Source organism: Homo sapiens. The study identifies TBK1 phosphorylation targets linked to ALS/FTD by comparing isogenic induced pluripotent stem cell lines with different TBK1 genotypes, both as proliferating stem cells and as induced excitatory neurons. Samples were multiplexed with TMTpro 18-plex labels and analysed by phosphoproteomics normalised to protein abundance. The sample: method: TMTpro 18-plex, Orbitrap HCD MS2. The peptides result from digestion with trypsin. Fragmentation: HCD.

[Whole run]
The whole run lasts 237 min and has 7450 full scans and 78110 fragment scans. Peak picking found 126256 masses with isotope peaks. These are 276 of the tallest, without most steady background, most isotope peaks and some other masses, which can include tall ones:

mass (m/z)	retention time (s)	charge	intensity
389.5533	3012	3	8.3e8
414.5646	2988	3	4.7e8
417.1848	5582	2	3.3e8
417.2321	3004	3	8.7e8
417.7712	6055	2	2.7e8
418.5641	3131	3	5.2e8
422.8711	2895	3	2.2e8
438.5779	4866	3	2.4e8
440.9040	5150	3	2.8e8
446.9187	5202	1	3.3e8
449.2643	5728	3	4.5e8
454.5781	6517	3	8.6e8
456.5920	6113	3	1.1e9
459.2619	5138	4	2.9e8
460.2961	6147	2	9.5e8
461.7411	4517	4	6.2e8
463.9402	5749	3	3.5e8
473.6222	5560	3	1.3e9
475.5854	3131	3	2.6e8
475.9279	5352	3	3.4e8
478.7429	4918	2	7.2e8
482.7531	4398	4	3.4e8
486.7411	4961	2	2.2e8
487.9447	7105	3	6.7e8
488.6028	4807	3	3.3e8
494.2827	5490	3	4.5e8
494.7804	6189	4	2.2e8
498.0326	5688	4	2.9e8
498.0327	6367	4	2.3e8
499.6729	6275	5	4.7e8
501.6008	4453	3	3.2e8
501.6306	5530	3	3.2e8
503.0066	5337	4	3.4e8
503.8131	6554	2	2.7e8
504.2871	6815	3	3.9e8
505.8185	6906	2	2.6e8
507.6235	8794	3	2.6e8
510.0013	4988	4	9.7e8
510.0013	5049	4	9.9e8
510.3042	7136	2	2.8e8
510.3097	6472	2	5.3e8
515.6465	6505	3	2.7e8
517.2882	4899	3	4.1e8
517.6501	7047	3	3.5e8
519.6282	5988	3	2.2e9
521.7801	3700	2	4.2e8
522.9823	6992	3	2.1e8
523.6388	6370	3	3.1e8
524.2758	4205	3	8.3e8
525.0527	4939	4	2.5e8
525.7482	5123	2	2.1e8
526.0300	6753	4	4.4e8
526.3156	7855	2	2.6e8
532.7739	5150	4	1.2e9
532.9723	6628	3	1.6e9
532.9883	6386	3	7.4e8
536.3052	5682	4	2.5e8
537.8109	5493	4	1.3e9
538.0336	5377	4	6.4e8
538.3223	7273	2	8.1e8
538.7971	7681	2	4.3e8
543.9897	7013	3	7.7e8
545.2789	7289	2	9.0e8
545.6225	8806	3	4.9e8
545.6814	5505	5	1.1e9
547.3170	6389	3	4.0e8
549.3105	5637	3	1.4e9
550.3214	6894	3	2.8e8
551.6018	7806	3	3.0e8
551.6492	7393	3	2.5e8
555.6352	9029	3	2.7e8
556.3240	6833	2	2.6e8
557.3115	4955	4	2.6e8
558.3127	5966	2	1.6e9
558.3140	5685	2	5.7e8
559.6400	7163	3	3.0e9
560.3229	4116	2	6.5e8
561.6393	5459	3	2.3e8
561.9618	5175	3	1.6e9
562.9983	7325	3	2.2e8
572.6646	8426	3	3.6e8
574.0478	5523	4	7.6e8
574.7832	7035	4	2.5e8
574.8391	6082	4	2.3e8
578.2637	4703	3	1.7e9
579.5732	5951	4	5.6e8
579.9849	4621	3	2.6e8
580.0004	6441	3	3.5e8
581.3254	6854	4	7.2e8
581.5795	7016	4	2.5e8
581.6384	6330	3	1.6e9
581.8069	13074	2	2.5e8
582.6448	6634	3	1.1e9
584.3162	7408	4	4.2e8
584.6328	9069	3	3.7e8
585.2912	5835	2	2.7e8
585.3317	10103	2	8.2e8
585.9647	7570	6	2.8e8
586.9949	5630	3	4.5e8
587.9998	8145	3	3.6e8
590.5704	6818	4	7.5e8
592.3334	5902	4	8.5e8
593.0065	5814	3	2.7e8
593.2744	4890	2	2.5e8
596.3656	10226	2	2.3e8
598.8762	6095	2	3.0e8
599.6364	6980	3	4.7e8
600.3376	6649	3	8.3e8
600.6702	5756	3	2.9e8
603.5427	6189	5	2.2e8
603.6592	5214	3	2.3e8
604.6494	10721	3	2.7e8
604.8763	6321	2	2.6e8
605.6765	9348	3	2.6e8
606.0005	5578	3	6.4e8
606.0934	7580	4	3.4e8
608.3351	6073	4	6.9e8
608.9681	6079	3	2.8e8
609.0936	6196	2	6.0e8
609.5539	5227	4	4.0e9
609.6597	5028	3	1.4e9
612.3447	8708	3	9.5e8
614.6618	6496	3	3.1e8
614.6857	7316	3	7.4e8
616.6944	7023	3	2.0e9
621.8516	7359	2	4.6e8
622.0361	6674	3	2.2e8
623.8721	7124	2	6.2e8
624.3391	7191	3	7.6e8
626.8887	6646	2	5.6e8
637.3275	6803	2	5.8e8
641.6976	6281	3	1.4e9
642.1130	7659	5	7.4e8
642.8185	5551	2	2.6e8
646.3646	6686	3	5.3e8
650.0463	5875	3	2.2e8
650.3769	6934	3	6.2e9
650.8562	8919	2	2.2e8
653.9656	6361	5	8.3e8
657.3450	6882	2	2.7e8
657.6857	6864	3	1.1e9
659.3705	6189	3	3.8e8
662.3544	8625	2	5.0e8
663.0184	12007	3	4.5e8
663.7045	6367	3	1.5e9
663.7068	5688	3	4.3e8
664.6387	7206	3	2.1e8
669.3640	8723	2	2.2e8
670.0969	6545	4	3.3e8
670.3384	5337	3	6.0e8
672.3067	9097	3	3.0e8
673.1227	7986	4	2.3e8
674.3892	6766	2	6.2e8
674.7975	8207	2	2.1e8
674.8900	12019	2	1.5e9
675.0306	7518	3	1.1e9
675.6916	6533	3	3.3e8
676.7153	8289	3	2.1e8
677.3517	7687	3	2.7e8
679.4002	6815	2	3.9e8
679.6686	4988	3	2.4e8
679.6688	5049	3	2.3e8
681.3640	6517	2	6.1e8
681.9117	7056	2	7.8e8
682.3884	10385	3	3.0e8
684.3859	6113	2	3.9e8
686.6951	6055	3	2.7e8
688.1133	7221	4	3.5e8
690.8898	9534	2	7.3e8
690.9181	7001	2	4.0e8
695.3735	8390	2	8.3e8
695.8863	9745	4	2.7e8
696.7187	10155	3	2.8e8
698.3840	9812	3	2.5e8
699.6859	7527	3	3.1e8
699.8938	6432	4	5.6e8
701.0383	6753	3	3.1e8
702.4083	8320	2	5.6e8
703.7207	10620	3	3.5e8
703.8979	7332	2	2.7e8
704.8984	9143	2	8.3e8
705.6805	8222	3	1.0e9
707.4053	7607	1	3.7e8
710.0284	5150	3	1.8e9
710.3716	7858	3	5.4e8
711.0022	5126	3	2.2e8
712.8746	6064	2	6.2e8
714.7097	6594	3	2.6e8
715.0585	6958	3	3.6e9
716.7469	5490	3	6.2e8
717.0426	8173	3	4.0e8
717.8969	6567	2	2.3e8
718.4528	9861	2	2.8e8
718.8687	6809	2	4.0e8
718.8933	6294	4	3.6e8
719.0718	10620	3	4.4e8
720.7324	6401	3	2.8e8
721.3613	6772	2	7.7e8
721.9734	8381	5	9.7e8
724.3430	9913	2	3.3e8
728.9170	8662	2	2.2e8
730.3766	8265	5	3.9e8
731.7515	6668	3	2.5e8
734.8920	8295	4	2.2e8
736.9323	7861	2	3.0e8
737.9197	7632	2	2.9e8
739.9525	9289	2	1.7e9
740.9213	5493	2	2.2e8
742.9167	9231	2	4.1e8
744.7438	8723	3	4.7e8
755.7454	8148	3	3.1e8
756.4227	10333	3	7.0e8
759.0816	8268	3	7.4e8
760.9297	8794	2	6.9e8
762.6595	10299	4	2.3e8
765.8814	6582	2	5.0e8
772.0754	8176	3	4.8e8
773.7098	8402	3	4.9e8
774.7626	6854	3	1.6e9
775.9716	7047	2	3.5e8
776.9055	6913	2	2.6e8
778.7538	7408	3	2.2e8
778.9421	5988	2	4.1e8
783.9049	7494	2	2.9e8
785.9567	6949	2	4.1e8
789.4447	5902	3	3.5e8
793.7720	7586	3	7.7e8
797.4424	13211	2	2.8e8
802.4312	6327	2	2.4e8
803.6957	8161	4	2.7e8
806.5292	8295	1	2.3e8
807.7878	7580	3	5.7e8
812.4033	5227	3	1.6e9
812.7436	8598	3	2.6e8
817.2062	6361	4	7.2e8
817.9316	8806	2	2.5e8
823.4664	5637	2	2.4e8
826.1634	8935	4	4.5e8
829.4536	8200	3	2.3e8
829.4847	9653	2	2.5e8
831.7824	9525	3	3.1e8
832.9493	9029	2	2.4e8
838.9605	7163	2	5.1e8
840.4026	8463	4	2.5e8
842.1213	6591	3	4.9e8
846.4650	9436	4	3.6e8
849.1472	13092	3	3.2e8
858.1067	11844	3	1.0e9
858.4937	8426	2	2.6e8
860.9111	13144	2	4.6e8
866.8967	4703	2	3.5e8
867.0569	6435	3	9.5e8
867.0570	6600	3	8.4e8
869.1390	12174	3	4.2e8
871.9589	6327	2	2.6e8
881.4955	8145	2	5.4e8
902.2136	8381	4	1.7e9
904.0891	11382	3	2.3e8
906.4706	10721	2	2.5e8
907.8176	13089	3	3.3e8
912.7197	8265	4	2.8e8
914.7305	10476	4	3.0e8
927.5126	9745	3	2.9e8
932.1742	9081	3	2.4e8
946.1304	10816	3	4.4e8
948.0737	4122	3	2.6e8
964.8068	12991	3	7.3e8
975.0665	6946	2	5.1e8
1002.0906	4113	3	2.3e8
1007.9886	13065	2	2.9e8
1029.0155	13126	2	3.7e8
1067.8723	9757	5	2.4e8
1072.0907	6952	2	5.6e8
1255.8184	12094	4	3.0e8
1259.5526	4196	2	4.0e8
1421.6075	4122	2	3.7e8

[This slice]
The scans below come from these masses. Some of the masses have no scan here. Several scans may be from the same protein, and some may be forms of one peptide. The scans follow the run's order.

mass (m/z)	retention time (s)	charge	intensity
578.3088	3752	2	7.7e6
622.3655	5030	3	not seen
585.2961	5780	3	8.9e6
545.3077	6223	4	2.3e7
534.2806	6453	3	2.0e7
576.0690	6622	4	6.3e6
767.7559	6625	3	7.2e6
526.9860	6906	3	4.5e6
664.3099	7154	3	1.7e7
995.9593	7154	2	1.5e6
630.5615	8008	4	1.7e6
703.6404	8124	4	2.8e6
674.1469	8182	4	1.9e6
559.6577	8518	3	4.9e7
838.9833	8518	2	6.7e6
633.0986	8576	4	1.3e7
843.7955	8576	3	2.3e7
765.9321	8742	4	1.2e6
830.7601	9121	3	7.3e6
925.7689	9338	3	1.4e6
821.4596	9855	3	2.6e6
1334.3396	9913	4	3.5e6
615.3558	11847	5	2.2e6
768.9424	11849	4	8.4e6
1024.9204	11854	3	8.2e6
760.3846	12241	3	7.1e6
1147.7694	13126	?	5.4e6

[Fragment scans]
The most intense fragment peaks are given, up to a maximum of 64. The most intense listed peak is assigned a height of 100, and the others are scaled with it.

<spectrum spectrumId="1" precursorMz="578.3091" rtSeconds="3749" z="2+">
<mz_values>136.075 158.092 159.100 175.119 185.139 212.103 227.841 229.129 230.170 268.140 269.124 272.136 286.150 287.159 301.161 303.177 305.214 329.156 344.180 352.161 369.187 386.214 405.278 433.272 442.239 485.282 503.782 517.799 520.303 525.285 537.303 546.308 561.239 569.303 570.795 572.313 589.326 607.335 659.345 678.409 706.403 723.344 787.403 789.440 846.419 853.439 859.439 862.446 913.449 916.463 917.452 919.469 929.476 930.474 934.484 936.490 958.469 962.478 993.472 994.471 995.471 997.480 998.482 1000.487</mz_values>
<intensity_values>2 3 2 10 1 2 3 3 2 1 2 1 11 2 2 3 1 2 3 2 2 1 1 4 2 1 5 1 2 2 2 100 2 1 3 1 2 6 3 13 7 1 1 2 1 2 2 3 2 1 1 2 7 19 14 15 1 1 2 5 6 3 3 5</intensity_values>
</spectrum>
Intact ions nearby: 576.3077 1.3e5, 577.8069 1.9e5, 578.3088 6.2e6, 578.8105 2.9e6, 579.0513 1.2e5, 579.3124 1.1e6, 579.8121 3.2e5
Plausible peptides:
1) [+304.2071]-QSSVM[+15.9949]QR: 99%
Assigned peaks: 175.119 y1, 303.177 y2, 723.344 y6, 433.272 b1, 520.303 b2, 607.335 b3, 706.403 b4, 853.439 b5, 158.092 y1-NH3, 286.150 y2-NH3, 386.214 y3-CH4SO, 485.282 y4-CH4SO, 572.313 y5-CH4SO, 659.345 y6-CH4SO, 589.326 b3-H2O, 789.440 b5-CH4SO, 405.278 a1, 678.409 a4, 546.308 parent-CH4SO++, 569.303 parent-H2O++, 305.214 whole tag

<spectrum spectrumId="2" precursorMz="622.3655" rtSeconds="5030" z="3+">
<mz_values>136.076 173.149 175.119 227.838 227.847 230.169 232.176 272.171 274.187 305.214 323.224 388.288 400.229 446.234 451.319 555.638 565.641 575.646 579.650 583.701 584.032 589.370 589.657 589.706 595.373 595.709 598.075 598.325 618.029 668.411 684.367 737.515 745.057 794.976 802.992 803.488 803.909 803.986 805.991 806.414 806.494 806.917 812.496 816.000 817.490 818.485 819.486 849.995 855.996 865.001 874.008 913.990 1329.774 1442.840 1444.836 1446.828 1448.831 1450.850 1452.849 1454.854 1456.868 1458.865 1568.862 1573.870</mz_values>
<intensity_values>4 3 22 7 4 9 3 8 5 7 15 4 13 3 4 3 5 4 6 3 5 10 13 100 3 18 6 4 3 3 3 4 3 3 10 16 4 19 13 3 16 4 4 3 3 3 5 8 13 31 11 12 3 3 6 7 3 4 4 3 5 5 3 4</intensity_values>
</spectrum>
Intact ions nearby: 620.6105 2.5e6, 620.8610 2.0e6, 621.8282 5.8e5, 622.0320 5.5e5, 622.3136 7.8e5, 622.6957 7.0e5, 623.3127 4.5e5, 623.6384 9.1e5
Plausible peptides:
1) [+304.2071]-K[+304.2071]S[+79.9663]QEK[+304.2071]PR: 95%
Assigned peaks: 175.119 y1, 272.171 y2, 737.515 b1, 589.706 parent-H3PO4+++, 305.214 whole tag

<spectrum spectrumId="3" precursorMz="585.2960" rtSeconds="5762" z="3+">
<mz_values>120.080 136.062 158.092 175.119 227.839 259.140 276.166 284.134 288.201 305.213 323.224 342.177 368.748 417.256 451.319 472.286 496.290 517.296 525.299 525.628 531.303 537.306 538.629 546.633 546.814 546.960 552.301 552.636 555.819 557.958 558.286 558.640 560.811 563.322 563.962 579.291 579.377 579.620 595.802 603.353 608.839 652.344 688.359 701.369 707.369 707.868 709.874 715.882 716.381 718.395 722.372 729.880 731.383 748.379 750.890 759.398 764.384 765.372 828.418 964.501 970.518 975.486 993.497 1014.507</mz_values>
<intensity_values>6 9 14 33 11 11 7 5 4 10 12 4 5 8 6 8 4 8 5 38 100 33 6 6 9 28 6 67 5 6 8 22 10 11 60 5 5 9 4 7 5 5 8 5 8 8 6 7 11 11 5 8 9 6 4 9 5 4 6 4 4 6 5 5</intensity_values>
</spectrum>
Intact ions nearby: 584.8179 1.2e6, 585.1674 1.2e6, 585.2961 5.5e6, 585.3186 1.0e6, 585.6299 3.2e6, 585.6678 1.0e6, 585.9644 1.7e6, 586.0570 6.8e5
Plausible peptides:
1) [+304.2071]-RRFS[+79.9663]ASELM[+15.9949]TR: 85%
2) [+304.2071]-RRFSAS[+79.9663]ELM[+15.9949]TR: 15%
Assigned peaks (top candidate): 175.119 y1, 276.166 y2, 158.092 y1-NH3, 259.140 y2-NH3, 472.286 y4-CH4SO, 688.359 y6-CH4SO, 759.398 y7-CH4SO, 417.256 b4-H3PO4++, 496.290 b6-H3PO4++, 560.811 b7-H3PO4++, 552.636 parent-H3PO4+++, 563.962 parent-CH4SO+++, 579.291 parent-H2O+++, 579.620 parent-NH3+++, 120.080 immonium F, 305.213 whole tag

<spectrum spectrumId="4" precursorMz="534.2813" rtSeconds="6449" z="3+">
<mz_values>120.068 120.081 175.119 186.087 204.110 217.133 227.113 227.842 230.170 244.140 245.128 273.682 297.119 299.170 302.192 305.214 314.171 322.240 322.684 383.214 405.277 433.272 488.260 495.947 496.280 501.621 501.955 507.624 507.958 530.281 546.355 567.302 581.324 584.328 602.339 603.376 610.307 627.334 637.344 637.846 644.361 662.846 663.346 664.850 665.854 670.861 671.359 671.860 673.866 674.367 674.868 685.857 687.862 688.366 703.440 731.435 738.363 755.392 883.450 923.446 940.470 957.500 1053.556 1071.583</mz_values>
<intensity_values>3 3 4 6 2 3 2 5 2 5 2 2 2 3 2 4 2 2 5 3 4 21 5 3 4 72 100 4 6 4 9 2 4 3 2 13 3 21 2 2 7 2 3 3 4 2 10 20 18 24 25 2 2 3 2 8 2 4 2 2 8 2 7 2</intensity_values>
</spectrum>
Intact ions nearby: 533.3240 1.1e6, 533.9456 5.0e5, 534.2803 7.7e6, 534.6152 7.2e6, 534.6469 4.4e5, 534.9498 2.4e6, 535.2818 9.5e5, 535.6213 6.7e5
Plausible peptides:
1) [+304.2071]-QLGQQPFRS[+79.9663]R: 99%
Assigned peaks: 175.119 y1, 433.272 b1, 546.355 b2, 603.376 b3, 731.435 b4, 244.140 y2-H3PO4, 644.361 y5-H3PO4, 322.684 y5-H3PO4++, 957.500 y8-H3PO4, 405.277 a1, 703.440 a4, 501.621 parent-H3PO4+++, 299.170 int LGQ, 120.081 immonium F, 305.214 whole tag, 501.955 parent-H3PO4+++ 13C

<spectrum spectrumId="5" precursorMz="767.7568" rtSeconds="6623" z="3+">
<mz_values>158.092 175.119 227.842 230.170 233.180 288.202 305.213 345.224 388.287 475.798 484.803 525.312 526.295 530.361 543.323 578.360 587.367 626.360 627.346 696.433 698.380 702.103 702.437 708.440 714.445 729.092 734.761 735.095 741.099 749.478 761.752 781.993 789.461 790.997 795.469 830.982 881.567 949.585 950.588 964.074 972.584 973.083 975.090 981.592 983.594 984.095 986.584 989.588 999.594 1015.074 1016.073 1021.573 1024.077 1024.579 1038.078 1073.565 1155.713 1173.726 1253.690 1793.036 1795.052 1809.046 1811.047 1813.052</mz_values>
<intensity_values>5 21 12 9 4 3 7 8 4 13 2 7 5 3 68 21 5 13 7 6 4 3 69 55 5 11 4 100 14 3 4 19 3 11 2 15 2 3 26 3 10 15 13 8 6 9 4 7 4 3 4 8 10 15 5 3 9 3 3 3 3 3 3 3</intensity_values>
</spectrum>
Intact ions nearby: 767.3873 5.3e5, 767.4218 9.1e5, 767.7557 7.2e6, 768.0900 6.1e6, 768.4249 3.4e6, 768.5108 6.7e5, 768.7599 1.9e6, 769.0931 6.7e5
Plausible peptides:
1) [+304.2071]-GSK[+304.2071]S[+79.9663]PK[+304.2071]T[+79.9663]PTGLR: 99%
Assigned peaks: 175.119 y1, 288.202 y2, 345.224 y3, 543.323 y5, 1253.690 y8, 627.346 y8++, 881.567 b3, 789.461 b6++, 158.092 y1-NH3, 525.312 y5-H2O, 526.295 y5-NH3, 626.360 y6-H3PO4, 1155.713 y8-H3PO4, 578.360 y8-H3PO4++, 950.588 b4-H3PO4, 475.798 b4-H3PO4++, 830.982 b7-H3PO4++, 735.095 parent-H3PO4+++, 761.752 parent-H2O+++, 530.361 int PK[+304.2071], 305.213 whole tag

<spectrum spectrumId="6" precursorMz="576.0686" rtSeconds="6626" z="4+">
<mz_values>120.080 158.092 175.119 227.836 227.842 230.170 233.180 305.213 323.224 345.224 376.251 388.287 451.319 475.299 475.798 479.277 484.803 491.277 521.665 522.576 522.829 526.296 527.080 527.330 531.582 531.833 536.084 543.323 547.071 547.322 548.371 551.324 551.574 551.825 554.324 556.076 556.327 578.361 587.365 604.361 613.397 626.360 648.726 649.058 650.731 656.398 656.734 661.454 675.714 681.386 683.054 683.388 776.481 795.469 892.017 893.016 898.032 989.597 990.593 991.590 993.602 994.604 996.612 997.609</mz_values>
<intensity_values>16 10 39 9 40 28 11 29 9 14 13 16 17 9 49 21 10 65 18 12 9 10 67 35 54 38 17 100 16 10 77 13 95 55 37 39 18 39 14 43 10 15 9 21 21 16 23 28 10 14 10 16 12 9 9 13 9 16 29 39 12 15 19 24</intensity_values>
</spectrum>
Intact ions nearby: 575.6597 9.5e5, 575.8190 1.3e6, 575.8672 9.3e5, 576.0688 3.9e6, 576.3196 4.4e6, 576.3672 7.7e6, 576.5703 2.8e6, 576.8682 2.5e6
Same neutral mass as scan 5, in a different charge state and at about the same time. Shared peaks include scan 5's y1, y3 and y5.
Plausible peptides:
1) [+304.2071]-GSK[+304.2071]S[+79.9663]PK[+304.2071]T[+79.9663]PTGLR: 80%
2) [+304.2071]-GS[+79.9663]K[+304.2071]SPK[+304.2071]T[+79.9663]PTGLR: 5%
Assigned peaks (top candidate): 175.119 y1, 345.224 y3, 543.323 y5, 158.092 y1-NH3, 526.296 y5-NH3, 626.360 y6-H3PO4, 578.361 y8-H3PO4++, 475.798 b4-H3PO4++, 551.574 parent-H3PO4++++, 305.213 whole tag, 551.825 parent-H3PO4++++ 13C

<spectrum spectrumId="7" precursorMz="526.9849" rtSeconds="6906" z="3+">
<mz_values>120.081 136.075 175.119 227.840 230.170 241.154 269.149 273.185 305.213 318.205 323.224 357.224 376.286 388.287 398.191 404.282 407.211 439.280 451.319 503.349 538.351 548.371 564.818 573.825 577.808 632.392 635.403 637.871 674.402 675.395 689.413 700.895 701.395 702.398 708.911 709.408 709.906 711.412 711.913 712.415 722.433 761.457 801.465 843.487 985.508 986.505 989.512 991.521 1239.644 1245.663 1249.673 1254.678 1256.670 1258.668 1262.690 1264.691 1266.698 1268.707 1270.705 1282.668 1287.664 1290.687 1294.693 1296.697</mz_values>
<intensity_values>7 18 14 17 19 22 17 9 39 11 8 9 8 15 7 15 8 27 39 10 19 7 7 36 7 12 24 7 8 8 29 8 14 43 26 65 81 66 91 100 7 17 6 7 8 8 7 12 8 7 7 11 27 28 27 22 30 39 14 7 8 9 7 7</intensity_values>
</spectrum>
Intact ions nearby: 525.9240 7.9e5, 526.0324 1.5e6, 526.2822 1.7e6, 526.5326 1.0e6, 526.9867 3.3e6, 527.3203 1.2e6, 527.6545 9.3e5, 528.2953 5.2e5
Plausible peptides:
1) [+304.2071]-VVEGPGTPSK[+304.2071]: 90%
Assigned peaks: 451.319 y1, 538.351 y2, 635.403 y3, 318.205 y3++, 404.282 b1, 503.349 b2, 632.392 b3, 689.413 b4, 843.487 b6, 376.286 a1, 305.213 whole tag

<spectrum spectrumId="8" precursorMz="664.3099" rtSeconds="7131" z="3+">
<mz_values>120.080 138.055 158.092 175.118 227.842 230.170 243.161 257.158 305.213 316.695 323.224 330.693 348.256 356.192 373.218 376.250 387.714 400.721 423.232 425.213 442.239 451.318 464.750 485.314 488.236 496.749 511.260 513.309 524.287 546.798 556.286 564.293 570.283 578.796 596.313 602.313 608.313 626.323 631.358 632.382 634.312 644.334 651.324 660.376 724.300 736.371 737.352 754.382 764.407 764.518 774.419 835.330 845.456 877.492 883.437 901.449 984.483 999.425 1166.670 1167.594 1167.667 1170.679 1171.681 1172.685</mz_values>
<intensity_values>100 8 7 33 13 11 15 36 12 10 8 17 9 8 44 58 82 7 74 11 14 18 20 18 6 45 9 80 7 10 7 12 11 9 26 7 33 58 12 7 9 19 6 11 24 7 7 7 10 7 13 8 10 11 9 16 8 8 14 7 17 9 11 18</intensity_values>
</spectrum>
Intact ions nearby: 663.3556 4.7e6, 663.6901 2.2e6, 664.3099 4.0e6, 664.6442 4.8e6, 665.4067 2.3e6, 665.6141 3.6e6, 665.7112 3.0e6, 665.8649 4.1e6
Plausible peptides:
1) [+304.2071]-AHFNAM[+15.9949]FQPSS[+79.9663]PTR: 95%
Assigned peaks: 175.118 y1, 373.218 y3, 724.300 y6, 999.425 y8, 376.250 b1, 513.309 b2, 257.158 b2++, 660.376 b3, 330.693 b3++, 774.419 b4, 387.714 b4++, 845.456 b5, 423.232 b5++, 496.749 b6++, 570.283 b7++, 634.312 b8++, 158.092 y1-NH3, 356.192 y3-NH3, 442.239 y4-H3PO4, 626.323 y6-H3PO4, 754.382 y7-H3PO4, 835.330 y7-NH3, 901.449 y8-H3PO4, 488.236 b6-NH3++, 348.256 a1, 485.314 a2, 632.382 a3, 120.080 immonium F, 305.213 whole tag

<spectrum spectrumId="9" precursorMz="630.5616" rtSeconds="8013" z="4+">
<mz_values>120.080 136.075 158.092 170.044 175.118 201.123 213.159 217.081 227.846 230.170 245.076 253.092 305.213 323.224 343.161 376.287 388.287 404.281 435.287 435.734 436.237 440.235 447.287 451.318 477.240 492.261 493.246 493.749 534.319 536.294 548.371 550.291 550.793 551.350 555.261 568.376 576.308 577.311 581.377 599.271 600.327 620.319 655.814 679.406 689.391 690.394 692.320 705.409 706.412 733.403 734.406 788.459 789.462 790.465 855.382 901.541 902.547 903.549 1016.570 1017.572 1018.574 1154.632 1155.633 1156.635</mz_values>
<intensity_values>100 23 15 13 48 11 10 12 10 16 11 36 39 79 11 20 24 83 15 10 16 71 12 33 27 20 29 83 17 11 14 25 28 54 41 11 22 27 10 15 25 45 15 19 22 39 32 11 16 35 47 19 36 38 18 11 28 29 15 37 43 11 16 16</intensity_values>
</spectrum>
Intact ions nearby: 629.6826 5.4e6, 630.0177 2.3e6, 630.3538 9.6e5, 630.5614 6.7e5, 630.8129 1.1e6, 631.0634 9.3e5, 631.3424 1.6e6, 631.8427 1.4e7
Plausible peptides:
1) [+304.2071]-VFQGTDEQLNDLYHN[+0.9840]HQR: 99%
Assigned peaks: 175.118 y1, 440.235 y3, 555.261 y4, 692.320 y5, 855.382 y6, 599.271 y9++, 655.814 y10++, 404.281 b1, 551.350 b2, 679.406 b3, 158.092 y1-NH3, 376.287 a1, 343.161 int LND, 120.080 immonium F, 136.075 immonium Y, 305.213 whole tag

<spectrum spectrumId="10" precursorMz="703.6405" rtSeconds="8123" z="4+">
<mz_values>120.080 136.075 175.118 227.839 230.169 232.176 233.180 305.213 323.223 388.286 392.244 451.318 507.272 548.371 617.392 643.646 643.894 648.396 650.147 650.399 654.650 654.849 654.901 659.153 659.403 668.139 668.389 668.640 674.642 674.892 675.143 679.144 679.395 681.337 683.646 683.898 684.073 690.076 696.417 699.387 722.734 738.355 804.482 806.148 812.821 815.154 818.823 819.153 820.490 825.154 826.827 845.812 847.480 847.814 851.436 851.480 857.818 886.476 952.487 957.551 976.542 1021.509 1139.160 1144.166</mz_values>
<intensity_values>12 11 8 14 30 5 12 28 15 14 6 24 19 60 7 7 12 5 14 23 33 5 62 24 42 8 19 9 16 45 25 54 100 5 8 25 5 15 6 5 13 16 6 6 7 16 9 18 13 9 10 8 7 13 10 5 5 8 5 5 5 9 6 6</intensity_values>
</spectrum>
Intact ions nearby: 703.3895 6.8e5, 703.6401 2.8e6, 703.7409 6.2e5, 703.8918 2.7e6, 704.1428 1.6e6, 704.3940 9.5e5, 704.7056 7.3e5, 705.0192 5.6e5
Plausible peptides:
1) [+304.2071]-SDSSGLTS[+79.9663]LK[+304.2071]K[+304.2071]S[+79.9663]PK[+304.2071]: 90%
2) [+304.2071]-SDSSGLT[+79.9663]SLK[+304.2071]K[+304.2071]S[+79.9663]PK[+304.2071]: 5%
Assigned peaks (top candidate): 451.318 y1, 548.371 y2, 392.244 b1, 507.272 b2, 681.337 b4, 738.355 b5, 851.436 b6, 952.487 b7, 617.392 y3-H3PO4, 1021.509 b8-H3PO4, 679.144 parent-H3PO4++++, 699.387 parent-NH3++++, 305.213 whole tag, 679.395 parent-H3PO4++++ 13C

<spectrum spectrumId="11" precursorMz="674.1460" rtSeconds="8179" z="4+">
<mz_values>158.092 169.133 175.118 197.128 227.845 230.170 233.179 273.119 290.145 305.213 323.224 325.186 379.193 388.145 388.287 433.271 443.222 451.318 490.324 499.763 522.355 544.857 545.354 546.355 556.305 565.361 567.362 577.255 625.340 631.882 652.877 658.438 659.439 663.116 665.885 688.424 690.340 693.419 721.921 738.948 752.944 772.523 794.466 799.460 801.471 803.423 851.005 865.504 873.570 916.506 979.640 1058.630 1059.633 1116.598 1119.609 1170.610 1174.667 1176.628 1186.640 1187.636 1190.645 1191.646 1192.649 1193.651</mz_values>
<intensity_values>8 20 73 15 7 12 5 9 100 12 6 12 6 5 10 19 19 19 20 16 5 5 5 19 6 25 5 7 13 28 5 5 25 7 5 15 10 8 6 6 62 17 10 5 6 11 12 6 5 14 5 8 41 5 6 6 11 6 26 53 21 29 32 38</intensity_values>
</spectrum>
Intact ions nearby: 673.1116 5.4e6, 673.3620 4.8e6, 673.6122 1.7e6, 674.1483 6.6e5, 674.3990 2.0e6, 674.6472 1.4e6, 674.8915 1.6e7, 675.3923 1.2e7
Plausible peptides:
1) [+304.2071]-EK[+304.2071]LPGELEPVQATQNK[+304.2071]: 99%
Assigned peaks: 451.318 y1, 565.361 y2, 693.419 y3, 794.466 y4, 865.504 y5, 979.640 b3, 490.324 b3++, 567.362 b5++, 631.882 b6++, 688.424 b7++, 752.944 b8++, 801.471 b9++, 851.005 b10++, 325.186 int PVQ, 305.213 whole tag
Probable co-eluting peptide: [+304.2071]-QLLLTADDR, 2+, precursor 674.89. Ions: 175.118 y1, 290.145 y2, 546.355 b2, 577.255 y5, 659.439 b3, 690.340 y6, 772.523 b4, 803.423 y7, 873.570 b5, 916.506 y8, 1059.633 b7, 1174.667 b8

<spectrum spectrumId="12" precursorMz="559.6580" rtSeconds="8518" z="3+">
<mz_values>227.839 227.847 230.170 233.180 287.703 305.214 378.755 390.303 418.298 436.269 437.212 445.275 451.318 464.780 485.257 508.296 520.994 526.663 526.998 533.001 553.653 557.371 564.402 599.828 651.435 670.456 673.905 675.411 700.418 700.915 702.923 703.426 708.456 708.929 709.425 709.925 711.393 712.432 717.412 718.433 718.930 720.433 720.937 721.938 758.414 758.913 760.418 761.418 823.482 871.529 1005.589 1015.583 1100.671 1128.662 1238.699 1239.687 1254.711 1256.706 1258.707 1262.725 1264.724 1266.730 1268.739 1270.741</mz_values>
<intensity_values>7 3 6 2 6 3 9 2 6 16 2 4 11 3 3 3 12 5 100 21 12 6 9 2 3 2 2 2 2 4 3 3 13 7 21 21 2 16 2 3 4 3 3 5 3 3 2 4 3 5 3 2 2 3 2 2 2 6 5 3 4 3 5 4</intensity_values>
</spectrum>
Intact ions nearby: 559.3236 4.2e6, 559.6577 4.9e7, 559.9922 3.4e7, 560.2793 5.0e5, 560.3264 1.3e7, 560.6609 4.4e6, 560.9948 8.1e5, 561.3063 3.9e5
Plausible peptides:
1) [+304.2071]-IRLS[+79.9663]DGSLK[+304.2071]: 99%
Assigned peaks: 451.318 y1, 564.402 y2, 651.435 y3, 708.456 y4, 823.482 y5, 418.298 b1, 287.703 b2++, 485.257 b5++, 1005.589 y7-H3PO4, 557.371 b2-NH3, 670.456 b3-NH3, 378.755 b4-H3PO4++, 871.529 b5-H3PO4, 436.269 b5-H3PO4++, 464.780 b6-H3PO4++, 1015.583 b7-H3PO4, 508.296 b7-H3PO4++, 1128.662 b8-H3PO4, 390.303 a1, 526.998 parent-H3PO4+++, 553.653 parent-H2O+++, 305.214 whole tag

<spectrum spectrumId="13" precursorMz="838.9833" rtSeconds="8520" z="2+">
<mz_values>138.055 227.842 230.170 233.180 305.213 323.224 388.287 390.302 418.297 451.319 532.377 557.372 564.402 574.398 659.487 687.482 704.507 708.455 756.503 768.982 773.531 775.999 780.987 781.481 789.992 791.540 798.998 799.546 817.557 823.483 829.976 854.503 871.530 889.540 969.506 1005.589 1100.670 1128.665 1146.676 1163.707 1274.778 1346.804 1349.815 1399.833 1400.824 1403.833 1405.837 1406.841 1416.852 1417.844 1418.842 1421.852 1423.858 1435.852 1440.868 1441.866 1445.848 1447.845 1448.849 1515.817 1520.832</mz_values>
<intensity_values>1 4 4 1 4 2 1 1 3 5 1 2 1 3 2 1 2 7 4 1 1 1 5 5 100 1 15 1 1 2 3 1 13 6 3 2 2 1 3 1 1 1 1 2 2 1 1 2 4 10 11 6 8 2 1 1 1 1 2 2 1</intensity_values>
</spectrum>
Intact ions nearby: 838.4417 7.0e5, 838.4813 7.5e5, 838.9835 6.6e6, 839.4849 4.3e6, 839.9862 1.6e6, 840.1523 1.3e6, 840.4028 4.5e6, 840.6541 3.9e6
Same neutral mass as scan 12, in a different charge state and at about the same time. Shared peaks include scan 12's b1, y1, y2, y4 and y5.
Plausible peptides:
1) [+304.2071]-IRLS[+79.9663]DGSLK[+304.2071]: 99%
Assigned peaks: 451.319 y1, 564.402 y2, 708.455 y4, 823.483 y5, 418.297 b1, 574.398 b2, 687.482 b3, 969.506 b5, 1005.589 y7-H3PO4, 557.372 b2-NH3, 756.503 b4-H3PO4, 871.530 b5-H3PO4, 1128.665 b8-H3PO4, 390.302 a1, 659.487 a3, 789.992 parent-H3PO4++, 829.976 parent-H2O++, 305.213 whole tag

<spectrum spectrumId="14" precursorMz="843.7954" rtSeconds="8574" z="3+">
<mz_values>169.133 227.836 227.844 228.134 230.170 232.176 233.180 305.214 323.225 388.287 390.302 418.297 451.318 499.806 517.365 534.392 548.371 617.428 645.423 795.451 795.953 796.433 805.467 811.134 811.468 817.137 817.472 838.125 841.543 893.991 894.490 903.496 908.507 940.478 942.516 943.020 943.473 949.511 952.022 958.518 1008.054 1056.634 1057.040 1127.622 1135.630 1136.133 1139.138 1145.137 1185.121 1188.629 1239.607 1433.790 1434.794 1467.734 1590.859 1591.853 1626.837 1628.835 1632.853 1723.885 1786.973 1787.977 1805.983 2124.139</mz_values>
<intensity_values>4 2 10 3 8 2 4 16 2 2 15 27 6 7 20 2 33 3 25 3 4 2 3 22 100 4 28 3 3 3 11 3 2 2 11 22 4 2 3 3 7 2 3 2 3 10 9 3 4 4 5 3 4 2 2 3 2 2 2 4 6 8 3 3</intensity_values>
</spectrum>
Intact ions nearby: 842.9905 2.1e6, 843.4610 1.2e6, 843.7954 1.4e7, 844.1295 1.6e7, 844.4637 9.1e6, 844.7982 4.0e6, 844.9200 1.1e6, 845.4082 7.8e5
Plausible peptides:
1) [+304.2071]-IVQPVSGAVYDRPGAS[+79.9663]PK[+304.2071]: 99%
Assigned peaks: 451.318 y1, 548.371 y2, 940.478 y6, 418.297 b1, 517.365 b2, 645.423 b3, 841.543 b5, 1056.634 b8, 1433.790 b11, 795.451 b12++, 499.806 y7-H3PO4++, 1590.859 y13-H3PO4, 1786.973 y15-H3PO4, 893.991 y15-H3PO4++, 942.516 b16-H3PO4++, 390.302 a1, 617.428 a3, 811.134 parent-H3PO4+++, 838.125 parent-NH3+++, 228.134 int GAV, 305.214 whole tag, 795.953 b12++ 13C, 943.020 b16-H3PO4++ 13C, 1434.794 b11 13C, 1591.853 y13-H3PO4 13C, 1787.977 y15-H3PO4 13C

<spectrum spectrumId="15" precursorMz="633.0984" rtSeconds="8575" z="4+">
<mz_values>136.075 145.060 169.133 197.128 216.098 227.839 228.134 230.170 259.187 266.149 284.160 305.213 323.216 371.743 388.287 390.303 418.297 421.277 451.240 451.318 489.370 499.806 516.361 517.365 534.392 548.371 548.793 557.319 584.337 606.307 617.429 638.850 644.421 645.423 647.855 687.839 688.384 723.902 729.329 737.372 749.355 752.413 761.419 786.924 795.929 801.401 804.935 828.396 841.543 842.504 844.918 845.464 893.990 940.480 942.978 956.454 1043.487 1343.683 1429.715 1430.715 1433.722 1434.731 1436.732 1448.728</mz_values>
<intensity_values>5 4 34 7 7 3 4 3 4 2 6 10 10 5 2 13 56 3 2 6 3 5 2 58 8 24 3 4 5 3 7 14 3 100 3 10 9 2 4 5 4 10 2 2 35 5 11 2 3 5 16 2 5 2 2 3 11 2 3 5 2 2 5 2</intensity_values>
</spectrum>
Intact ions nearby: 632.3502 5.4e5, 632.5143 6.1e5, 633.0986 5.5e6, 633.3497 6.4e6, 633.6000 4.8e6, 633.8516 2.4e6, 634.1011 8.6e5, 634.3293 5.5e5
The same neutral mass as scan 14, at another charge and at about the same time. Shared peaks include scan 14's b1, b2, b3, b5, y1, y2 and y6.
Plausible peptides:
1) [+304.2071]-IVQPVSGAVYDRPGAS[+79.9663]PK[+304.2071]: 99%
Assigned peaks: 451.318 y1, 548.371 y2, 940.480 y6, 548.793 y7++, 606.307 y8++, 687.839 y9++, 737.372 y10++, 801.401 y12++, 844.918 y13++, 942.978 y15++, 418.297 b1, 517.365 b2, 645.423 b3, 841.543 b5, 842.504 y6-H3PO4, 499.806 y7-H3PO4++, 557.319 y8-H3PO4++, 638.850 y9-H3PO4++, 688.384 y10-H3PO4++, 723.902 y11-H3PO4++, 752.413 y12-H3PO4++, 795.929 y13-H3PO4++, 845.464 y14-H3PO4++, 893.990 y15-H3PO4++, 390.303 a1, 489.370 a2, 617.429 a3, 145.060 int SG, 169.133 int PV-CO, 197.128 int PV, 216.098 int SGA, 228.134 int VQ, 266.149 int PVS-H2O, 284.160 int PVS, 136.075 immonium Y, 305.213 whole tag

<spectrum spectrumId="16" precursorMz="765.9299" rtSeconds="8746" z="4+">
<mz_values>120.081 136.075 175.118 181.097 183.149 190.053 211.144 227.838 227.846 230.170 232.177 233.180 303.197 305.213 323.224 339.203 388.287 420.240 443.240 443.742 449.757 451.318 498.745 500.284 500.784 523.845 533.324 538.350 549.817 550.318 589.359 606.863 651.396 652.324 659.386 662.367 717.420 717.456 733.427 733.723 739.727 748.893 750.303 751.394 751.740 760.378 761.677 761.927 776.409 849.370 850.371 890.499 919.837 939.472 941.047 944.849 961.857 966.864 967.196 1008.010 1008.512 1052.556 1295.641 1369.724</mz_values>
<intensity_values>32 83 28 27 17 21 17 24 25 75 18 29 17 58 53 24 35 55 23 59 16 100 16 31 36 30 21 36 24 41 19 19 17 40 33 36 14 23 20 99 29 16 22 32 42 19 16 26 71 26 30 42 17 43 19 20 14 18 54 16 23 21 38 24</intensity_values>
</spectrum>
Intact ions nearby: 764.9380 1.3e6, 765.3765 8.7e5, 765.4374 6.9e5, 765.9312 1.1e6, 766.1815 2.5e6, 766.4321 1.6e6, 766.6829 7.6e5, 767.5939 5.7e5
Plausible peptides:
1) [+304.2071]-DIENYIQDGK[+304.2071]DDYK[+304.2071]K[+304.2071]: 99%
Assigned peaks: 451.318 y1, 523.845 y3++, 589.359 y7+++, 941.047 y8++, 420.240 b1, 533.324 b2, 662.367 b3, 776.409 b4, 939.472 b5, 1052.556 b6, 1295.641 b8, 1008.010 b12++, 761.677 parent-NH3++++, 136.075 immonium Y, 305.213 whole tag, 761.927 parent-NH3++++ 13C, 1008.512 b12++ 13C

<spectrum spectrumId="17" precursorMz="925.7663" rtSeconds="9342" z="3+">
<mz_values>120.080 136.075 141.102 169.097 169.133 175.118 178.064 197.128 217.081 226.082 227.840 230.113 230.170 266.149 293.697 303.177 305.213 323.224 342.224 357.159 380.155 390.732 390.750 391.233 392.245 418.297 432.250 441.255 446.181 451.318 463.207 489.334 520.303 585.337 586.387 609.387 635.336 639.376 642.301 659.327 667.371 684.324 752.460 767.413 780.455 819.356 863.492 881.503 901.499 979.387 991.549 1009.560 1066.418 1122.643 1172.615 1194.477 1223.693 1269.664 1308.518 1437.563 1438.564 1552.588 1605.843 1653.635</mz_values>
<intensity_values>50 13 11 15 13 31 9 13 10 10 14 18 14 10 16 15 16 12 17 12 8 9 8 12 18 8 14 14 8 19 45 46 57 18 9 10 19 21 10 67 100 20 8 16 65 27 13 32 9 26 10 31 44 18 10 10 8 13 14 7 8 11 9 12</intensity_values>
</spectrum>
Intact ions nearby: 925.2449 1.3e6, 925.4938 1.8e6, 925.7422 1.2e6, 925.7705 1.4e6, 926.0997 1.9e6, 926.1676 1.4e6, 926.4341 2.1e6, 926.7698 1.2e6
Plausible peptides:
1) [+304.2071]-SQFITQLTDENQSC[+57.0215]C[+57.0215]PVC[+57.0215]QR: 99%
Assigned peaks: 175.118 y1, 303.177 y2, 463.207 y3, 659.327 y5, 819.356 y6, 979.387 y7, 1066.418 y8, 1194.477 y9, 1308.518 y10, 1437.563 y11, 1552.588 y12, 1653.635 y13, 392.245 b1, 520.303 b2, 667.371 b3, 780.455 b4, 881.503 b5, 1009.560 b6, 1122.643 b7, 1223.693 b8, 446.181 y3-NH3, 642.301 y5-NH3, 863.492 b5-H2O, 991.549 b6-H2O, 639.376 a3, 752.460 a4, 169.133 int PV-CO, 197.128 int PV, 217.081 int TD, 230.113 int TQ, 357.159 int C[+57.0215]PV, 120.080 immonium F, 305.213 whole tag, 1438.564 y11 13C

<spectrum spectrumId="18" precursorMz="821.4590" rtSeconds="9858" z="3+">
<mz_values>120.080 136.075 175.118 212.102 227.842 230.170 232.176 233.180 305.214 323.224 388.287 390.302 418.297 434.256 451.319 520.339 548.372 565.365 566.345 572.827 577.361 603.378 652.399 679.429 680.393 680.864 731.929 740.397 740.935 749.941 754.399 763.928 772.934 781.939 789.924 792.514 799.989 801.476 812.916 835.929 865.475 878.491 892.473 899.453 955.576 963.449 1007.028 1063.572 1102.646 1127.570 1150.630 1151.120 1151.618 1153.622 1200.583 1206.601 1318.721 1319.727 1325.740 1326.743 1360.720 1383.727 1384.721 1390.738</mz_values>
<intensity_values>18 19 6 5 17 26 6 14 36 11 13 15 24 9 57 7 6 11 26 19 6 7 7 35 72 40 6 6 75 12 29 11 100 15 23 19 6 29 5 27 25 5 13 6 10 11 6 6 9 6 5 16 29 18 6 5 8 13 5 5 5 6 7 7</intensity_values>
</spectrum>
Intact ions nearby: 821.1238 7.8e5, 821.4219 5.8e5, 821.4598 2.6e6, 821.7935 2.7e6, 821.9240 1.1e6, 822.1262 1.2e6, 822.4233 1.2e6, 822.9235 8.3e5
Plausible peptides:
1) [+304.2071]-EK[+304.2071]YDTDFYILDK[+304.2071]: 99%
Assigned peaks: 451.319 y1, 566.345 y2, 679.429 y3, 792.514 y4, 955.576 y5, 1102.646 y6, 1318.721 y8, 434.256 b1, 572.827 b4++, 1360.720 b6, 680.864 b6++, 754.399 b7++, 835.929 b8++, 892.473 b9++, 120.080 immonium F, 136.075 immonium Y, 305.214 whole tag

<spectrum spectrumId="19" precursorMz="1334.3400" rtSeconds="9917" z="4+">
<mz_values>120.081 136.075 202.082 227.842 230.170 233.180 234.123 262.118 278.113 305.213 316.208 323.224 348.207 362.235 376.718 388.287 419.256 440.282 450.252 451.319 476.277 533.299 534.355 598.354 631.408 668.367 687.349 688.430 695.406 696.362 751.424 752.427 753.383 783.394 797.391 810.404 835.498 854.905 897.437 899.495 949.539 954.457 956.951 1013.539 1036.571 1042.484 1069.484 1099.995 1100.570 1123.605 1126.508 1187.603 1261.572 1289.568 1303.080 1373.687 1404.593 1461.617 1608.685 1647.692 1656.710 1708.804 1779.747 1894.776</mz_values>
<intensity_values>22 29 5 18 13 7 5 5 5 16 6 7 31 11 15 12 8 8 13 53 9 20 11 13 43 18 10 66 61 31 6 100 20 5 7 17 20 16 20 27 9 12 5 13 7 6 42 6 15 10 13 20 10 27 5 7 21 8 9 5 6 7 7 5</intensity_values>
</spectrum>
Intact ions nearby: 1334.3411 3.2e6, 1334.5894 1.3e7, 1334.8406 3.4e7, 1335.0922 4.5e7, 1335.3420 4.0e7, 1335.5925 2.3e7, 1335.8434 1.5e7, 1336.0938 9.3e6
Plausible peptides: no peptide assigned

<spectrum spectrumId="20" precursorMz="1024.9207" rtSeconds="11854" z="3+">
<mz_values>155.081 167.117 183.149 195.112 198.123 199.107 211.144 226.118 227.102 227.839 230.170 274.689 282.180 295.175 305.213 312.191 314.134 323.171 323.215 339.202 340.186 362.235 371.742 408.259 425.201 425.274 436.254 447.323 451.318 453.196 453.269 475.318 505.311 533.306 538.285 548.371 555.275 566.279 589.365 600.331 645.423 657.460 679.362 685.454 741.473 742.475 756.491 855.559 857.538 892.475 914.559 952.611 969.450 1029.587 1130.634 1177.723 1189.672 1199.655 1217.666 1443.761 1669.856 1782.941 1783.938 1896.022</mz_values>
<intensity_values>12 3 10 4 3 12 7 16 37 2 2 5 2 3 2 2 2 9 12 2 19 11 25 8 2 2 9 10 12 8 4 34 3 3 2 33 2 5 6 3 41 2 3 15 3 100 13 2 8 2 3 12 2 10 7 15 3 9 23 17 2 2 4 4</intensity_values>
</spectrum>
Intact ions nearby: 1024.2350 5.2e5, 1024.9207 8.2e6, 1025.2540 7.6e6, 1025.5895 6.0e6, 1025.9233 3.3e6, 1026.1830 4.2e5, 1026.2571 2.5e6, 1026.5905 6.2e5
Plausible peptides:
1) [+304.2071]-GIPLATGDTSPEPELLPGAPLPPPK[+304.2071]: 99%
Assigned peaks: 451.318 y1, 548.371 y2, 274.689 y2++, 645.423 y3, 323.215 y3++, 742.475 y4, 371.742 y4++, 855.559 y5, 952.611 y6, 1177.723 y9, 589.365 y9++, 362.235 b1, 475.318 b2, 685.454 b4, 756.491 b5, 857.538 b6, 914.559 b7, 1029.587 b8, 1130.634 b9, 1217.666 b10, 1443.761 b12, 1669.856 b14, 1782.941 b15, 1896.022 b16, 1199.655 b10-H2O, 447.323 a2, 657.460 a4, 1189.672 a10, 155.081 int PG, 167.117 int PP-CO, 183.149 int IP-CO, 195.112 int PP, 199.107 int PE-CO, 211.144 int IP, 226.118 int PGA, 227.102 int PE, 282.180 int PLA, 314.134 int SPE, 323.171 int PGAP, 339.202 int LPGA, 340.186 int PEL, 436.254 int PGAPL, 453.196 int PEPE, 453.269 int PELL, 533.306 int PGAPLP, 555.275 int PLATGD, 566.279 int PEPEL, 679.362 int PEPELL, 305.213 whole tag, 1783.938 b15 13C

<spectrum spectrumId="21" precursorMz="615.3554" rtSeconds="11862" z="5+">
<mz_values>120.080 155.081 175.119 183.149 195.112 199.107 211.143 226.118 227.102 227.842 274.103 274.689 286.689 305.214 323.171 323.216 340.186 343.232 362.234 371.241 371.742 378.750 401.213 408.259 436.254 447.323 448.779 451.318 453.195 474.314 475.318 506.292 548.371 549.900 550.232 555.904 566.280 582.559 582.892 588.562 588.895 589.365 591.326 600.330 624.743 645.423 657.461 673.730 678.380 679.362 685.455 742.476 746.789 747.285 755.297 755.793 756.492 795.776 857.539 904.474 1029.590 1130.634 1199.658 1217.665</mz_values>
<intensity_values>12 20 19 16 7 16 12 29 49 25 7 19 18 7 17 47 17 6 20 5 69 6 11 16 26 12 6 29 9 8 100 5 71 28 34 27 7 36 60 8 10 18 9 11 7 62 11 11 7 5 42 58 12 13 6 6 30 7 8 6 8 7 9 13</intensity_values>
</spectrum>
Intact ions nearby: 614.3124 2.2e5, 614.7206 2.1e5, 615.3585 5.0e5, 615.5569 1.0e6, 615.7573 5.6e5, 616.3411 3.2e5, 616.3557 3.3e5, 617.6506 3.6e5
Same neutral mass as scan 20, at another charge and at about the same time. Shared peaks include that scan's y1, y2, y2++, y3, y3++, y4, y4++ and y9++.
Plausible peptides:
1) [+304.2071]-GIPLATGDTSPEPELLPGAPLPPPK[+304.2071]: 99%
Assigned peaks: 451.318 y1, 548.371 y2, 274.689 y2++, 645.423 y3, 323.216 y3++, 742.476 y4, 371.742 y4++, 589.365 y9++, 362.234 b1, 475.318 b2, 685.455 b4, 756.492 b5, 857.539 b6, 1029.590 b8, 1130.634 b9, 1217.665 b10, 1199.658 b10-H2O, 447.323 a2, 657.461 a4, 155.081 int PG, 183.149 int IP-CO, 195.112 int PP, 199.107 int PE-CO, 211.143 int IP, 226.118 int PGA, 227.102 int PE, 274.103 int TGD, 323.171 int PGAP, 340.186 int PEL, 436.254 int PGAPL, 453.195 int PEPE, 566.280 int PEPEL, 679.362 int PEPELL, 305.214 whole tag

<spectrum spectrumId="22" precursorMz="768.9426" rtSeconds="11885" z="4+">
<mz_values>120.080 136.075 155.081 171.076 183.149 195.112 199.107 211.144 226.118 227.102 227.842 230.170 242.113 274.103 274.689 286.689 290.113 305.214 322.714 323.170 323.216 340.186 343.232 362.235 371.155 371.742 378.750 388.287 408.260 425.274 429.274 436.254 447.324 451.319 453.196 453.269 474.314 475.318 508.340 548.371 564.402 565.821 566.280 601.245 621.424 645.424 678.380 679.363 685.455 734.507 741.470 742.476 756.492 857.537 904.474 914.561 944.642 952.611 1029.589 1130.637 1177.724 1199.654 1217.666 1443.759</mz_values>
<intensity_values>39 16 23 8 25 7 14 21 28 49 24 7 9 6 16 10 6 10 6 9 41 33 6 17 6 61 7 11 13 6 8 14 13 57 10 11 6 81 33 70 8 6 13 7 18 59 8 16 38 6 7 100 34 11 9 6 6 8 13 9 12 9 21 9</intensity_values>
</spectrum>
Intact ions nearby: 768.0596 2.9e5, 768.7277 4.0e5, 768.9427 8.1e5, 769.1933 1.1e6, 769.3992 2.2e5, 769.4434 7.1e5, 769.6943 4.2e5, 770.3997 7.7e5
The same neutral mass as scan 21, at another charge and at about the same time. The peaks in common include that scan's b10, y1, y2, y2++, y3, y3++, y4 and y4++.
Plausible peptides:
1) [+304.2071]-GIPLATGDTSPEPELLPGAPLPPPK[+304.2071]: 99%
Assigned peaks: 451.319 y1, 548.371 y2, 274.689 y2++, 645.424 y3, 323.216 y3++, 742.476 y4, 371.742 y4++, 952.611 y6, 1177.724 y9, 362.235 b1, 475.318 b2, 685.455 b4, 756.492 b5, 857.537 b6, 914.561 b7, 1029.589 b8, 1130.637 b9, 1217.666 b10, 1443.759 b12, 1199.654 b10-H2O, 447.324 a2, 155.081 int PG, 183.149 int IP-CO, 195.112 int PP, 199.107 int PE-CO, 211.144 int IP, 226.118 int PGA, 227.102 int PE, 274.103 int TGD, 323.170 int PGAP, 340.186 int PEL, 436.254 int PGAPL, 453.196 int PEPE, 453.269 int PELL, 566.280 int PEPEL, 679.363 int PEPELL, 305.214 whole tag

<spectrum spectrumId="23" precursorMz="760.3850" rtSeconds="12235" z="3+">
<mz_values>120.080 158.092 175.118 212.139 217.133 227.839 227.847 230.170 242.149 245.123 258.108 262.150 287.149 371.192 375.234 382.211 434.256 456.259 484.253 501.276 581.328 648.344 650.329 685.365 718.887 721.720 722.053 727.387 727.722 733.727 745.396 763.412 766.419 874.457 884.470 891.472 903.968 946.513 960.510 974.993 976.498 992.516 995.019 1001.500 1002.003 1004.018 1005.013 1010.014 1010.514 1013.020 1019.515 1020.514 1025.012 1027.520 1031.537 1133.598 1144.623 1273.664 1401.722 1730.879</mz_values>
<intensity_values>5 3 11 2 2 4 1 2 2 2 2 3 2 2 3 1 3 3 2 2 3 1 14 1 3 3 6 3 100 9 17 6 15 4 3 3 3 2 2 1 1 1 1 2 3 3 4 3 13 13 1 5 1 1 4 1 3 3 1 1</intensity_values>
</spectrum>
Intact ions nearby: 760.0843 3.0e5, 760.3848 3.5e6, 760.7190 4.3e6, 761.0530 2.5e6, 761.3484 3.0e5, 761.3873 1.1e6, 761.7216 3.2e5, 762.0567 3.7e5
Plausible peptides:
1) [+304.2071]-ETDLQELFRPFGS[+79.9663]ISR: 99%
Assigned peaks: 175.118 y1, 262.150 y2, 375.234 y3, 434.256 b1, 650.329 b3, 763.412 b4, 891.472 b5, 1020.514 b6, 1133.598 b7, 718.887 b9++, 158.092 y1-NH3, 245.123 y2-NH3, 501.276 y5-H3PO4, 648.344 y6-H3PO4, 581.328 y10-H3PO4++, 766.419 y13-H3PO4++, 745.396 b4-H2O, 903.968 b13-H3PO4++, 960.510 b14-H3PO4++, 1004.018 b15-H3PO4++, 992.516 a6, 727.722 parent-H3PO4+++, 242.149 int LQ, 258.108 int QE, 371.192 int LQE, 120.080 immonium F

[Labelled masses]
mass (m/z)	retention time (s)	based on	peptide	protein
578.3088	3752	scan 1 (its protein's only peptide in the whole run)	[+304.2071]-QSSVM[+15.9949]QR	NUP160 (rests on one peptide)
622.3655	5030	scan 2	[+304.2071]-K[+304.2071]S[+79.9663]QEK[+304.2071]PR	DARS1
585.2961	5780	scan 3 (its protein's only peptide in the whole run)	[+304.2071]-RRFS[+79.9663]ASELM[+15.9949]TR (site uncertain)	ARHGEF19 (rests on one peptide)
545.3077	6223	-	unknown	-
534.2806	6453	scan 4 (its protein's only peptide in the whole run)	[+304.2071]-QLGQQPFRS[+79.9663]R	SIK3 (rests on one peptide)
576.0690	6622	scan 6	[+304.2071]-GSK[+304.2071]S[+79.9663]PK[+304.2071]T[+79.9663]PTGLR (site uncertain)	NOL8
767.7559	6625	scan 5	[+304.2071]-GSK[+304.2071]S[+79.9663]PK[+304.2071]T[+79.9663]PTGLR	NOL8
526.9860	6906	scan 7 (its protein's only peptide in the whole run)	[+304.2071]-VVEGPGTPSK[+304.2071]	DSE (rests on one peptide)
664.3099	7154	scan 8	[+304.2071]-AHFNAM[+15.9949]FQPSS[+79.9663]PTR	GTF3C2
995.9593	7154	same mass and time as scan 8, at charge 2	[+304.2071]-AHFNAM[+15.9949]FQPSS[+79.9663]PTR	GTF3C2
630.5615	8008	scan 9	[+304.2071]-VFQGTDEQLNDLYHN[+0.9840]HQR	RAD50
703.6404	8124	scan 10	[+304.2071]-SDSSGLTS[+79.9663]LK[+304.2071]K[+304.2071]S[+79.9663]PK[+304.2071] (site uncertain)	NOL8
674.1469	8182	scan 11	[+304.2071]-EK[+304.2071]LPGELEPVQATQNK[+304.2071]	EIF3G
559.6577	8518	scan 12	[+304.2071]-IRLS[+79.9663]DGSLK[+304.2071]	GTF3C2
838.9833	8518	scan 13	[+304.2071]-IRLS[+79.9663]DGSLK[+304.2071]	GTF3C2
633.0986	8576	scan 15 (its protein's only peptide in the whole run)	[+304.2071]-IVQPVSGAVYDRPGAS[+79.9663]PK[+304.2071]	NUP160 (rests on one peptide)
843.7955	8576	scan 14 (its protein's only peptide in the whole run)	[+304.2071]-IVQPVSGAVYDRPGAS[+79.9663]PK[+304.2071]	NUP160 (rests on one peptide)
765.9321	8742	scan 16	[+304.2071]-DIENYIQDGK[+304.2071]DDYK[+304.2071]K[+304.2071]	RAD50
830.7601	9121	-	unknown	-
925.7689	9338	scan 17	[+304.2071]-SQFITQLTDENQSC[+57.0215]C[+57.0215]PVC[+57.0215]QR	RAD50
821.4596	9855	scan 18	[+304.2071]-EK[+304.2071]YDTDFYILDK[+304.2071]	DARS1
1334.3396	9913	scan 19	unknown	-
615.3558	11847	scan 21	[+304.2071]-GIPLATGDTSPEPELLPGAPLPPPK[+304.2071]	EIF3G
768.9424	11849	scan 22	[+304.2071]-GIPLATGDTSPEPELLPGAPLPPPK[+304.2071]	EIF3G
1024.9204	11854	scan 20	[+304.2071]-GIPLATGDTSPEPELLPGAPLPPPK[+304.2071]	EIF3G
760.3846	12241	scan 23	[+304.2071]-ETDLQELFRPFGS[+79.9663]ISR	EIF3G
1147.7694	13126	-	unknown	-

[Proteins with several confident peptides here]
- Scans 1, 14 and 15: 2 peptides of Nuclear pore complex protein Nup160 (NUP160, Q12769). These scans cover residues 259-265 and 1142-1159 of its 1436 residues.
- Scans 2 and 18: 2 peptides of Aspartate--tRNA ligase, cytoplasmic (DARS1, P14868). These scans cover residues 9-15 and 382-393 of its 501 residues.
- Scans 5, 6 and 10: 2 peptides of Nucleolar protein 8 (NOL8, Q76FK4). These scans cover residues 522-533 and 712-725 of its 1167 residues.
- Scans 8, 12 and 13: 2 peptides of General transcription factor 3C polypeptide 2 (GTF3C2, Q8WUA4). These scans cover residues 594-602 and 883-896 of its 911 residues.
- Scans 9, 16 and 17: 3 peptides of DNA repair protein RAD50 (RAD50, Q92878). These scans cover residues 296-313, 667-686 and 960-974 of its 1312 residues.
- Scans 11, 20, 21, 22 and 23: 3 peptides of Eukaryotic translation initiation factor 3 subunit G (EIF3G, O75821). These scans cover residues 33-57, 194-209 and 252-267 of its 320 residues.